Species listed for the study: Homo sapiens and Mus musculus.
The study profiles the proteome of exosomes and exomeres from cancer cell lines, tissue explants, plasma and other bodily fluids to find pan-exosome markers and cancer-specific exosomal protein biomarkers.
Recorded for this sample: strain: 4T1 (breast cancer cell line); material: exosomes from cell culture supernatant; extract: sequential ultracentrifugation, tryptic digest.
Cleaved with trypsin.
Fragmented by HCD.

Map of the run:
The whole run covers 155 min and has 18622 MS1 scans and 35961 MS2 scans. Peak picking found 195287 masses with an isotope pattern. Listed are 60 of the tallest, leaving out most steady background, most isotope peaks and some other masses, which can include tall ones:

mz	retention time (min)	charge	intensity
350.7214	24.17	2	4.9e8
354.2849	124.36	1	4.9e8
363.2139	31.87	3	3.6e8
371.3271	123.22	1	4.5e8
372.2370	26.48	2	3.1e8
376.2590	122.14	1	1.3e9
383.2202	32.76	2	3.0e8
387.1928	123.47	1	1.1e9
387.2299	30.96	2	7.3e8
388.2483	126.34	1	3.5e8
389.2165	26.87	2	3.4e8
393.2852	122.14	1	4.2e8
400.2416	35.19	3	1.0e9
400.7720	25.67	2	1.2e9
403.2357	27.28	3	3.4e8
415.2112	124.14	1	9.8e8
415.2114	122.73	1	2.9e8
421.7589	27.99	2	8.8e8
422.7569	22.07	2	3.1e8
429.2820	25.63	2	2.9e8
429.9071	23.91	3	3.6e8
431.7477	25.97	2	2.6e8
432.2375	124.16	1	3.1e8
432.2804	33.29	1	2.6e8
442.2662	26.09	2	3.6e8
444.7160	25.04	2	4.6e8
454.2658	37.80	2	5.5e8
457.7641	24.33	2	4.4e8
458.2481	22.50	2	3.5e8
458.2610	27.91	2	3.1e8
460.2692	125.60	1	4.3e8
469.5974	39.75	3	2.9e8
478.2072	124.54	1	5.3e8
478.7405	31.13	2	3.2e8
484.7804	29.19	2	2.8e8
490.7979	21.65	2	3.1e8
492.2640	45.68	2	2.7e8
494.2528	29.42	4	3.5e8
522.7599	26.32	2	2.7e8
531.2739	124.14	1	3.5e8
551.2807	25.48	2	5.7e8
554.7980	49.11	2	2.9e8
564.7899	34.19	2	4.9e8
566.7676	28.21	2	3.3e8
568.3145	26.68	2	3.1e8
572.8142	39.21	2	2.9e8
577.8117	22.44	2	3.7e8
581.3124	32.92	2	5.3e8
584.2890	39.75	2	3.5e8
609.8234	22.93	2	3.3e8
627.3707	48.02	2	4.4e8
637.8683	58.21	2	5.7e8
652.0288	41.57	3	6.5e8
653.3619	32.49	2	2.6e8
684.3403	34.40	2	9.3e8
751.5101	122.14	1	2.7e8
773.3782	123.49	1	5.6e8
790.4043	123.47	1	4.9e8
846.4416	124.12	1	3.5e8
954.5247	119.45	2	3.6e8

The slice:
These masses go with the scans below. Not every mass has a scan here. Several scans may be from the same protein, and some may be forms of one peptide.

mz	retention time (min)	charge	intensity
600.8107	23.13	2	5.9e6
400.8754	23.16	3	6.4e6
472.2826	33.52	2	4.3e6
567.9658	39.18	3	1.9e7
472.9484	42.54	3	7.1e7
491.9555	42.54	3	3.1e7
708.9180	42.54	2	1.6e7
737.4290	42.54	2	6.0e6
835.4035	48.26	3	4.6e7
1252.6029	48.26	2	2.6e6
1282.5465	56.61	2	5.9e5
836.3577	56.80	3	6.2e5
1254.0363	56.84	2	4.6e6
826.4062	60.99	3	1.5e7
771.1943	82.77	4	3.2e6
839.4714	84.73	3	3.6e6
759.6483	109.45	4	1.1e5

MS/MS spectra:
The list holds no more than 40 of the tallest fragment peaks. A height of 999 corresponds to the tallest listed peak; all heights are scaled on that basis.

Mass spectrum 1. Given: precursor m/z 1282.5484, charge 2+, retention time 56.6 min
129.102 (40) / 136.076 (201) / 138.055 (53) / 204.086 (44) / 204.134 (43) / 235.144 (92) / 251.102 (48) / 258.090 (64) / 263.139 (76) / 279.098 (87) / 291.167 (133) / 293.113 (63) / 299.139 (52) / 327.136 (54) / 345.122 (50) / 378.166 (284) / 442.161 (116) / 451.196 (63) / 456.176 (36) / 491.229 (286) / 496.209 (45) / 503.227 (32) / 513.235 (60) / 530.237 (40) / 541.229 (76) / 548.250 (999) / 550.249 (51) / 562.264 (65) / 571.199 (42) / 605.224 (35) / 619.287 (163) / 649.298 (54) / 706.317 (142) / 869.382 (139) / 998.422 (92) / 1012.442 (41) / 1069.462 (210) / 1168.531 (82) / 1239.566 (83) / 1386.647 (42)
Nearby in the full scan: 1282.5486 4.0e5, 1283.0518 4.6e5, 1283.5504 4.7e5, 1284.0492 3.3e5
Top hit: not identified

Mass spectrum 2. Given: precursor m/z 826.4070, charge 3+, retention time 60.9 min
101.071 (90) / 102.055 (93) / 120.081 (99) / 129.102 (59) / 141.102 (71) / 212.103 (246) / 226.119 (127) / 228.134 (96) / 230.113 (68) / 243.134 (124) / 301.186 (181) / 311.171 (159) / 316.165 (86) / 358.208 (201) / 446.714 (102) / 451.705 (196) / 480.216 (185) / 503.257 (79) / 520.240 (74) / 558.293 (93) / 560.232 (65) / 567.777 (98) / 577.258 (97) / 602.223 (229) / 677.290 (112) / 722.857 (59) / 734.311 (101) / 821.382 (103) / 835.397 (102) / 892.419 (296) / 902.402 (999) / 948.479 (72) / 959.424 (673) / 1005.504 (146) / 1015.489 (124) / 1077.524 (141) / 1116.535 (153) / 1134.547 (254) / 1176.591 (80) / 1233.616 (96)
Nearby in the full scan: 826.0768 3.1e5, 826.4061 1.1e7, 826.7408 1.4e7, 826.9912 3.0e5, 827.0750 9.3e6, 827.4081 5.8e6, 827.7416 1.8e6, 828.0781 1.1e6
Top hit: KDE(+57.02)FPFALEVQTLPQTC(+57.02)DGPK [speculative]; or KD(+57.02)EFPFALEVQTLPQTC(+57.02)DGPK [speculative]; or (+57.02)-KDEFPFALEVQTLPQTC(+57.02)DGPK [speculative]; or K(+57.02)DEFPFALEVQTLPQTC(+57.02)DGPK [speculative]
Localization is not certain.
Protein: Alpha-2-macroglobulin (A2M, Q7SIH1, Bos taurus), a common contaminant, if the peptide is right
Annotated peaks for the leading candidate:
* 101.07 = Q immonium
* 102.06 = E immonium
* 120.08 = F immonium
* 129.10 = y(1)-H2O
* 212.10 = internal QT-H2O
* 226.12 = b(2)-H2O
* 228.13 = internal VQ
* 230.11 = internal QT
* 243.13 = internal LE
* 301.19 = y(3)
* 316.17 = internal PFA
* 446.71 = b(7)^2
* 451.71 = y(8)^2
* 503.26 = b(8)^2
* 558.29 = internal PFALE
* 560.23 = b(4)-NH3
* 567.78 = b(9)^2
* 577.26 = b(4)
* 602.22 = internal PQTC(+57.02)D
* 677.29 = y(6)
* 722.86 = b(12)-H2O^2
* 821.38 = b(6)
* 892.42 = b(7)
* 902.40 = y(8)
* 1005.50 = b(8)
* 1015.49 = y(9)
* 1116.54 = y(10)
* 1134.55 = b(9)
* 1233.62 = b(10)

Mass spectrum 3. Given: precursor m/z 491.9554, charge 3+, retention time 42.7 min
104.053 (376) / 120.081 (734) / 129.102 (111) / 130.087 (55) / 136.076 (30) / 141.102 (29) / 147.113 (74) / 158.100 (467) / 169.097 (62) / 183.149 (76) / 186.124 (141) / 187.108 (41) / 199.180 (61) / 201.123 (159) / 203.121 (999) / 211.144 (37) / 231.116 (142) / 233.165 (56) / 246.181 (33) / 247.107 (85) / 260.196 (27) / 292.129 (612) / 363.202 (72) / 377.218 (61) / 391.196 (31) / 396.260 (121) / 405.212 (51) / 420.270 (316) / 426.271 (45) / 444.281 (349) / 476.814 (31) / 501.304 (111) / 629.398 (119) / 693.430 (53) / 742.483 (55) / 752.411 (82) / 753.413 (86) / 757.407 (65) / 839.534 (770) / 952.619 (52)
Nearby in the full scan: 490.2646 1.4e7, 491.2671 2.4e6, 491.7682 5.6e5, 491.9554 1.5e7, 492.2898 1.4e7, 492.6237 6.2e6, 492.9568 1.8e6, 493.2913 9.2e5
Top hit: MVSGFIPLK(+57.02)PTVK [fair]
Protein: Alpha-2-macroglobulin (A2M, Q7SIH1, Bos taurus) (or a close relative), a common contaminant, if the peptide is right
Annotated peaks:
* 104.05 = M immonium
* 120.08 = F immonium
* 129.10 = y(1)-H2O
* 130.09 = y(1)-NH3
* 147.11 = y(1)
* 169.10 = internal VS-H2O
* 183.15 = internal IP-CO
* 187.11 = internal VS
* 201.12 = internal TV
* 203.12 = a(2)
* 211.14 = internal IP
* 231.12 = b(2)
* 246.18 = y(2)
* 292.13 = internal SGF
* 391.20 = internal VSGF
* 396.26 = internal PLK(+57.02)
* 405.21 = internal SGFI
* 420.27 = y(7)^2
* 426.27 = y(4)-H2O
* 444.28 = y(4)
* 476.81 = y(8)^2
* 629.40 = y(5)
* 693.43 = internal PLK(+57.02)PTV
* 742.48 = y(6)
* 839.53 = y(7)
* 952.62 = y(8)

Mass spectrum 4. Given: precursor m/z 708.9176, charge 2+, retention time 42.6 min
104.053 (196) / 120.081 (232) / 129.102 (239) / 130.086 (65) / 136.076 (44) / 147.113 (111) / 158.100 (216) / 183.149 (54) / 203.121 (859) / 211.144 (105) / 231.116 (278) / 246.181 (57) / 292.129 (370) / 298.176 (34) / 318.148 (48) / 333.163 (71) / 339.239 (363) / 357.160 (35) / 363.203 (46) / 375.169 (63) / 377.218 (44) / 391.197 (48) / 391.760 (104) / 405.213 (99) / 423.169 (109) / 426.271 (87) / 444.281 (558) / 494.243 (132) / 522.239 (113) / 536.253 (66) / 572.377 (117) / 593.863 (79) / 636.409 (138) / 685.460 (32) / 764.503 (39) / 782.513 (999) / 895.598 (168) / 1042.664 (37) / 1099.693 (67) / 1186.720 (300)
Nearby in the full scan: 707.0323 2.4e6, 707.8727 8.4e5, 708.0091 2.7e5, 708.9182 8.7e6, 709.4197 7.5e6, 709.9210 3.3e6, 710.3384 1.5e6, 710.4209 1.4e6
Top hit: MVSGFIPLKPTVK [firm]
Protein: Alpha-2-macroglobulin (A2M, Q7SIH1, Bos taurus) (or a close relative), a common contaminant
Annotated peaks:
* 104.05 = M immonium
* 120.08 = F immonium
* 129.10 = y(1)-H2O
* 130.09 = y(1)-NH3
* 147.11 = y(1)
* 183.15 = internal IP-CO
* 203.12 = a(2)
* 211.14 = internal IP
* 231.12 = b(2)
* 246.18 = y(2)
* 292.13 = internal SGF
* 298.18 = internal PTV
* 318.15 = b(3)
* 339.24 = internal PLK
* 357.16 = b(4)-H2O
* 375.17 = b(4)
* 391.20 = internal VSGF
* 391.76 = y(7)^2
* 405.21 = internal SGFI
* 426.27 = y(4)-H2O
* 444.28 = y(4)
* 494.24 = a(5)
* 522.24 = b(5)
* 572.38 = y(5)
* 593.86 = y(11)^2
* 636.41 = internal PLKPTV
* 685.46 = y(6)
* 764.50 = y(7)-H2O
* 782.51 = y(7)
* 895.60 = y(8)
* 1042.66 = y(9)
* 1099.69 = y(10)
* 1186.72 = y(11)

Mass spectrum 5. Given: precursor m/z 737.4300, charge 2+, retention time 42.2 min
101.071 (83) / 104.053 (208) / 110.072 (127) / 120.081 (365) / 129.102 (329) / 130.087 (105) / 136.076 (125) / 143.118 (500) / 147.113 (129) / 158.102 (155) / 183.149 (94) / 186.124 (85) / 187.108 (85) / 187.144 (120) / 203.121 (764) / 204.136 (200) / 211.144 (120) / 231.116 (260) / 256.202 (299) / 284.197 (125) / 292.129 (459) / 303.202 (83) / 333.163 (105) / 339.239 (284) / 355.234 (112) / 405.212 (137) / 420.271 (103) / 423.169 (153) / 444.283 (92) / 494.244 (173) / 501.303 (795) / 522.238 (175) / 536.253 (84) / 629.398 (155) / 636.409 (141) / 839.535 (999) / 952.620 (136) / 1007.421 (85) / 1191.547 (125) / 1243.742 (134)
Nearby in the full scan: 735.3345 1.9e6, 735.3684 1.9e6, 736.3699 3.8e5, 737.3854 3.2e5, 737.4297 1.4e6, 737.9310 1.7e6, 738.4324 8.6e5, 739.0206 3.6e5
Compared with scan 4, the neutral mass is about 57.02 Da heavier. Shared peaks include that scan's b(2) and b(5). Moved by the same mass: that scan's y(1) to 204.14, y(2) to 303.20, y(4) to 501.30, y(5) to 629.40, y(7) to 839.54.
Top hit: MVSGFIPLKPTVK(+57.02) [tentative]; or MVSGFIPLK(+57.02)PTVK [speculative]
Localization is not certain.
Protein: Alpha-2-macroglobulin (A2M, Q7SIH1, Bos taurus) (or a close relative), a common contaminant, if the peptide is right
Annotated peaks for the leading candidate:
* 104.05 = M immonium
* 120.08 = F immonium
* 183.15 = internal IP-CO
* 186.12 = y(1)-H2O
* 187.11 = y(1)-NH3
* 203.12 = a(2)
* 204.14 = y(1)
* 211.14 = internal IP
* 231.12 = b(2)
* 292.13 = internal SGF
* 303.20 = y(2)
* 339.24 = internal PLK
* 405.21 = internal SGFI
* 420.27 = y(7)^2
* 494.24 = a(5)
* 501.30 = y(4)
* 522.24 = b(5)
* 629.40 = y(5)
* 636.41 = internal PLKPTV
* 839.54 = y(7)
* 952.62 = y(8)
* 1243.74 = y(11)

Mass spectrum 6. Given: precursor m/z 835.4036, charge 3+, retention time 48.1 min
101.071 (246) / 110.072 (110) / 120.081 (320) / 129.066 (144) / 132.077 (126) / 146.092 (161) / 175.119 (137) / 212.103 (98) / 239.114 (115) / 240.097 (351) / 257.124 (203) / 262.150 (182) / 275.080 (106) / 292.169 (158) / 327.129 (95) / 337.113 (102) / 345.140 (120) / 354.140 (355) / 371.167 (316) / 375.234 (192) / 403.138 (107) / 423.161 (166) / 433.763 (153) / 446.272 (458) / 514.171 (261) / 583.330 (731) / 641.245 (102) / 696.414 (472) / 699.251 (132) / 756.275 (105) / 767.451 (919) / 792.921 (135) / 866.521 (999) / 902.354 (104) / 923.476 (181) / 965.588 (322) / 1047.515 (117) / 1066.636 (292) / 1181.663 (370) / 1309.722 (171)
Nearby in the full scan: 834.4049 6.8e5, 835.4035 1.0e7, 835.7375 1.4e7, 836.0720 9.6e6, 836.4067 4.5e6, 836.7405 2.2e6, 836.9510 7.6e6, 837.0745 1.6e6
Top hit: QQNC(+57.02)QGGFSSTQDTVVALHALSR [firm]
Protein: Alpha-2-macroglobulin (A2M, Q7SIH1, Bos taurus), a common contaminant
Annotated peaks:
* 101.07 = a(1)
* 110.07 = H immonium
* 120.08 = F immonium
* 175.12 = y(1)
* 239.11 = b(2)-H2O
* 240.10 = b(2)-NH3
* 257.12 = b(2)
* 262.15 = y(2)
* 275.08 = internal NC(+57.02)
* 292.17 = y(5)^2
* 327.13 = internal TQD-H2O
* 345.14 = internal TQD
* 354.14 = b(3)-NH3
* 371.17 = b(3)
* 375.23 = y(3)
* 403.14 = internal QNC(+57.02)
* 433.76 = y(8)^2
* 446.27 = y(4)
* 514.17 = b(4)-NH3
* 583.33 = y(5)
* 641.25 = b(5)-H2O
* 696.41 = y(6)
* 699.25 = b(6)-NH3
* 756.28 = b(7)-NH3
* 767.45 = y(7)
* 792.92 = y(15)^2
* 866.52 = y(8)
* 902.35 = b(8)-H2O
* 923.48 = y(18)^2
* 965.59 = y(9)
* 1066.64 = y(10)
* 1181.66 = y(11)
* 1309.72 = y(12)

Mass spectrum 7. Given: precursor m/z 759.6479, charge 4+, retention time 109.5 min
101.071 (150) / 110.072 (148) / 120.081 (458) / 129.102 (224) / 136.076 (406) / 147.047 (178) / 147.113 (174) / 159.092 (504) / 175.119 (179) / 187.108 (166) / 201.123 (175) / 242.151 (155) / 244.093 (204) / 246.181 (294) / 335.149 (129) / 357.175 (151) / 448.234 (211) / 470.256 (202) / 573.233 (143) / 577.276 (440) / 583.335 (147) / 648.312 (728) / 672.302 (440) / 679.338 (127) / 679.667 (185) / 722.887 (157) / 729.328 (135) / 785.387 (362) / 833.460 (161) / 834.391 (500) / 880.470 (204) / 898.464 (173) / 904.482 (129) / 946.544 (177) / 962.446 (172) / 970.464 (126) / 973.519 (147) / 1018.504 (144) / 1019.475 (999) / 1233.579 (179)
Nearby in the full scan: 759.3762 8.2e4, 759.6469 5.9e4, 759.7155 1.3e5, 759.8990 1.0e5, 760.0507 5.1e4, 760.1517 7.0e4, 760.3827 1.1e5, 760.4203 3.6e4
Top hit: none found

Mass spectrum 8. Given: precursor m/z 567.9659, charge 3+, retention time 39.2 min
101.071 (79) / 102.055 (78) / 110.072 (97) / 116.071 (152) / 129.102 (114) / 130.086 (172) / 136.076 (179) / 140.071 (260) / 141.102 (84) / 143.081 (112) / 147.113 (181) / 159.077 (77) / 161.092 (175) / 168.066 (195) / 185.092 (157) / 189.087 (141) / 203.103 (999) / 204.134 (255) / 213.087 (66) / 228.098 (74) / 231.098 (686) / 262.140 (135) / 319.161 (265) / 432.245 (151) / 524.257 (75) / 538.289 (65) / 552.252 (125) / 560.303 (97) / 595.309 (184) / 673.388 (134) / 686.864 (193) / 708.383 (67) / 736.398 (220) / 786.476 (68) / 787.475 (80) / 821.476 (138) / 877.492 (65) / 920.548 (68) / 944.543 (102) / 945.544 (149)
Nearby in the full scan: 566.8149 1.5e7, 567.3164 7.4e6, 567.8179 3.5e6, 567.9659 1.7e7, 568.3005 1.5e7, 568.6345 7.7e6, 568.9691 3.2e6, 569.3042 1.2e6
Top hit: TEVSNNHVLIYLD(+57.02)K [fair]
Protein: Alpha-2-macroglobulin (A2M, Q7SIH1, Bos taurus), a common contaminant, if the peptide is right
Annotated peaks:
* 102.06 = E immonium
* 110.07 = H immonium
* 129.10 = y(1)-H2O
* 130.09 = y(1)-NH3
* 136.08 = Y immonium
* 147.11 = y(1)
* 203.10 = a(2)
* 213.09 = b(2)-H2O
* 231.10 = b(2)
* 319.16 = y(2)
* 432.25 = y(3)
* 595.31 = y(4)
* 686.86 = y(11)^2
* 736.40 = y(12)^2
* 821.48 = y(6)
* 920.55 = y(7)

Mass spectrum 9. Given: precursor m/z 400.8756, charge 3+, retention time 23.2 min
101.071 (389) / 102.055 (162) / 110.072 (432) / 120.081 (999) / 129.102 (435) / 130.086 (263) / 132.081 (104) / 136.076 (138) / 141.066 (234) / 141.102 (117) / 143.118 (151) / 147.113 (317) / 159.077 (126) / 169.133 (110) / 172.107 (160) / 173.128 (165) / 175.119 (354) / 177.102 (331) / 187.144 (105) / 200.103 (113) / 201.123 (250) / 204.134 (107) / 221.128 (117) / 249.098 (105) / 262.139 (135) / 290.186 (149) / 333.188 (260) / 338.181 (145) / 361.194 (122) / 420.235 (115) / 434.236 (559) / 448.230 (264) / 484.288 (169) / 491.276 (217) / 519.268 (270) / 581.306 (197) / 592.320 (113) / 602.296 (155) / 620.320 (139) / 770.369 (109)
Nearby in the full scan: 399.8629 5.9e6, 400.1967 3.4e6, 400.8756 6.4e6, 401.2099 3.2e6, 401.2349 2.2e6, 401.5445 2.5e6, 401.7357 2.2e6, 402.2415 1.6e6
Top hit: RYGAATFTSAR [firm]
Protein: Alpha-2-macroglobulin (A2M, Q7SIH1, Bos taurus), a common contaminant
Annotated peaks:
* 120.08 = F immonium
* 136.08 = Y immonium
* 175.12 = y(1)
* 200.10 = internal GAA
* 333.19 = y(3)
* 420.24 = a(4)
* 434.24 = y(4)
* 448.23 = b(4)
* 491.28 = a(5)
* 519.27 = b(5)
* 581.31 = y(5)
* 592.32 = a(6)
* 620.32 = b(6)

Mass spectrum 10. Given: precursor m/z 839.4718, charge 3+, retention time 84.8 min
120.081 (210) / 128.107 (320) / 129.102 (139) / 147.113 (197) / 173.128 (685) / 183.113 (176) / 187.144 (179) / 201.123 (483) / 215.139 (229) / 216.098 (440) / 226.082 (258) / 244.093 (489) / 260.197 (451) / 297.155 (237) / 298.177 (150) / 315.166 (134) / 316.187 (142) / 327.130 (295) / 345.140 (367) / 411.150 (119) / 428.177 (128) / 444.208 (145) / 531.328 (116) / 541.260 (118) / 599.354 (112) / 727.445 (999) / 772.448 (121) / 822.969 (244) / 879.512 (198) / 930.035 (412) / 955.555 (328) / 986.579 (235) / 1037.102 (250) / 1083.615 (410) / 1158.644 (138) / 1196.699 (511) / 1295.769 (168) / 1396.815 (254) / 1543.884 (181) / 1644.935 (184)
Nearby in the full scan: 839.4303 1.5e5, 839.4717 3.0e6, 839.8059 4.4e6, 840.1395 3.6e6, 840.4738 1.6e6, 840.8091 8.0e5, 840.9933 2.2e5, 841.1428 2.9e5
Top hit: VTNETLTLTFTVLQDIPVRDLK [firm]
Protein: Alpha-2-macroglobulin (A2M, Q7SIH1, Bos taurus), a common contaminant
Annotated peaks:
* 120.08 = F immonium
* 129.10 = y(1)-H2O
* 147.11 = y(1)
* 173.13 = a(2)
* 183.11 = b(2)-H2O
* 187.14 = internal TL-CO
* 201.12 = b(2)
* 215.14 = internal TL
* 216.10 = internal TN
* 226.08 = internal NE-H2O
* 244.09 = internal NE
* 260.20 = y(2)
* 297.16 = b(3)-H2O
* 298.18 = internal TLT-H2O
* 315.17 = b(3)
* 316.19 = internal TLT
* 327.13 = internal TNE-H2O
* 345.14 = internal TNE
* 444.21 = b(4)
* 531.33 = y(4)
* 727.45 = y(6)
* 772.45 = y(13)^2
* 822.97 = y(14)^2
* 879.51 = y(15)^2
* 930.04 = y(16)^2
* 955.56 = y(8)
* 986.58 = y(17)^2
* 1037.10 = y(18)^2
* 1083.62 = y(9)
* 1158.64 = y(20)^2
* 1196.70 = y(10)
* 1295.77 = y(11)
* 1396.82 = y(12)
* 1543.88 = y(13)
* 1644.94 = y(14)

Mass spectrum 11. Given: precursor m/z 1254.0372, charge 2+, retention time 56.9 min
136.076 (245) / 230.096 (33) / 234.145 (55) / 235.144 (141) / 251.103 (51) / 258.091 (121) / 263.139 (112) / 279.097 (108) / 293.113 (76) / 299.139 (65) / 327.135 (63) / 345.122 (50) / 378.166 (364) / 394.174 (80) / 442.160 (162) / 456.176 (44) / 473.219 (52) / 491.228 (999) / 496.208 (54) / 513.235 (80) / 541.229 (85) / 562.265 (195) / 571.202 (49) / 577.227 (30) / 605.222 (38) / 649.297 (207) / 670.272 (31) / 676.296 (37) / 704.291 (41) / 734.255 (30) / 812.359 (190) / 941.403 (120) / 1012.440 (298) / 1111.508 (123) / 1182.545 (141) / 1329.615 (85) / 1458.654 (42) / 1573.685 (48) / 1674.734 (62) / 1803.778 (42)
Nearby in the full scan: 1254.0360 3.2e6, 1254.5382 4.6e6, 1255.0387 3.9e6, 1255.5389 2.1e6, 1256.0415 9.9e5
Top hit: VYDYYETDEFAVAEYSAPC(+57.02)SK [firm]
Protein: Alpha-2-macroglobulin (A2M, Q7SIH1, Bos taurus), a common contaminant
Annotated peaks:
* 136.08 = Y immonium
* 230.10 = internal PC(+57.02)-CO
* 234.15 = y(2)
* 235.14 = a(2)
* 251.10 = internal YS
* 258.09 = internal PC(+57.02)
* 263.14 = b(2)
* 279.10 = internal YD
* 293.11 = internal YE
* 299.14 = internal YY-CO
* 327.14 = internal YY
* 345.12 = internal PC(+57.02)S
* 378.17 = b(3)
* 394.17 = y(3)
* 442.16 = internal YDY
* 456.18 = internal YYE
* 473.22 = y(4)-H2O
* 491.23 = y(4)
* 513.24 = a(4)
* 541.23 = b(4)
* 562.27 = y(5)
* 571.20 = internal DYYE
* 605.22 = internal YDYY
* 649.30 = y(6)
* 676.30 = a(5)
* 704.29 = b(5)
* 812.36 = y(7)
* 941.40 = y(8)
* 1012.44 = y(9)
* 1111.51 = y(10)
* 1182.55 = y(11)
* 1329.62 = y(12)
* 1458.65 = y(13)
* 1573.69 = y(14)
* 1674.73 = y(15)
* 1803.78 = y(16)

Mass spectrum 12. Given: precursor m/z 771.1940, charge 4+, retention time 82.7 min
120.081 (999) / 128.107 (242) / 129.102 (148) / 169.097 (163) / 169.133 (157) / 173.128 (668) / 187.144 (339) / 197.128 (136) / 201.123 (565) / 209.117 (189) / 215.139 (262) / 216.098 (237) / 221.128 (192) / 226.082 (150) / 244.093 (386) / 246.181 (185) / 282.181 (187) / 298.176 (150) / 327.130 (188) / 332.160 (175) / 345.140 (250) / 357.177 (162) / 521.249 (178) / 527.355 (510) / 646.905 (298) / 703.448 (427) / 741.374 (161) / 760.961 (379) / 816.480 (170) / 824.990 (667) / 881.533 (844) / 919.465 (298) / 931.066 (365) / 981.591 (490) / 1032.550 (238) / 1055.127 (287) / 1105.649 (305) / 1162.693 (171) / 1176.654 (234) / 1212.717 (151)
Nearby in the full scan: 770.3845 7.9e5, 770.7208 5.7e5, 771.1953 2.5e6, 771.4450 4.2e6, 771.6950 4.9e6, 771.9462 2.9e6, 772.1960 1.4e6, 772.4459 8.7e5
Top hit: VTNETLTLTFTVLQDIPVRDLK(+57.02)PAIVK [tentative]; or VTNETLTLTFTVLQDIPVRD(+57.02)LKPAIVK [speculative]
Localization is not certain.
Protein: Alpha-2-macroglobulin (A2M, Q7SIH1, Bos taurus), a common contaminant, if the peptide is right
Annotated peaks for the leading candidate:
* 120.08 = F immonium
* 129.10 = y(1)-H2O
* 169.10 = internal PA
* 169.13 = internal PV-CO
* 173.13 = a(2)
* 187.14 = internal TL-CO
* 197.13 = internal PV
* 201.12 = b(2)
* 215.14 = internal TL
* 216.10 = internal TN
* 226.08 = internal NE-H2O
* 244.09 = internal NE
* 246.18 = y(2)
* 282.18 = internal PAI
* 327.13 = internal TNE-H2O
* 345.14 = internal TNE
* 357.18 = internal LQD
* 527.36 = y(5)
* 646.91 = y(11)^2
* 703.45 = y(12)^2
* 741.37 = b(7)-H2O
* 760.96 = y(13)^2
* 816.48 = y(14)-NH3^2
* 824.99 = y(14)^2
* 881.53 = y(15)^2
* 931.07 = y(16)^2
* 981.59 = y(17)^2
* 1055.13 = y(18)^2
* 1105.65 = y(19)^2
* 1212.72 = y(21)^2

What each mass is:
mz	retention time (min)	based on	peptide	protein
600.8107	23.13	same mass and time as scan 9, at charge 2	RYGAATFTSAR	A2M of Bos taurus, a contaminant
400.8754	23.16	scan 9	RYGAATFTSAR	A2M of Bos taurus, a contaminant
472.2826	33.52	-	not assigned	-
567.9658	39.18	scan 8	TEVSNNHVLIYLD(+57.02)K (uncertain)	A2M of Bos taurus, a contaminant, if the peptide is right
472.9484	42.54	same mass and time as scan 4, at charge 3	MVSGFIPLKPTVK	A2M of Bos taurus (or a close relative), a contaminant
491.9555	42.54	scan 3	MVSGFIPLK(+57.02)PTVK (uncertain)	A2M of Bos taurus (or a close relative), a contaminant, if the peptide is right
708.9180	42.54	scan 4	MVSGFIPLKPTVK	A2M of Bos taurus (or a close relative), a contaminant
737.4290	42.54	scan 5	MVSGFIPLKPTVK(+57.02) (uncertain)	A2M of Bos taurus (or a close relative), a contaminant, if the peptide is right
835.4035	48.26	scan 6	QQNC(+57.02)QGGFSSTQDTVVALHALSR	A2M of Bos taurus, a contaminant
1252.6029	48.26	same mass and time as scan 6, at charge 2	QQNC(+57.02)QGGFSSTQDTVVALHALSR	A2M of Bos taurus, a contaminant
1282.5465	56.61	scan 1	not assigned	-
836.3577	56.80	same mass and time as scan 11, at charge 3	VYDYYETDEFAVAEYSAPC(+57.02)SK	A2M of Bos taurus, a contaminant
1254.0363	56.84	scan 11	VYDYYETDEFAVAEYSAPC(+57.02)SK	A2M of Bos taurus, a contaminant
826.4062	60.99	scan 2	KDE(+57.02)FPFALEVQTLPQTC(+57.02)DGPK (only a guess)	A2M of Bos taurus, a contaminant, if the peptide is right
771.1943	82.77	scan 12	VTNETLTLTFTVLQDIPVRDLK(+57.02)PAIVK (only a guess)	A2M of Bos taurus, a contaminant, if the peptide is right
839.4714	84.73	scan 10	VTNETLTLTFTVLQDIPVRDLK	A2M of Bos taurus, a contaminant
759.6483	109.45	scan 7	not assigned	-

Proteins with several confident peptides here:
- Scans 4, 6, 9, 10 and 11: 5 peptides of Alpha-2-macroglobulin (A2M, Q7SIH1, Bos taurus), a common contaminant. These scans cover residues 1278-1310, 1422-1434, 1458-1479 and 1485-1505 of its 1510 residues. 1 of the peptides could also come from a close relative. Scans 2, 3, 5, 8 and 12 may belong here too.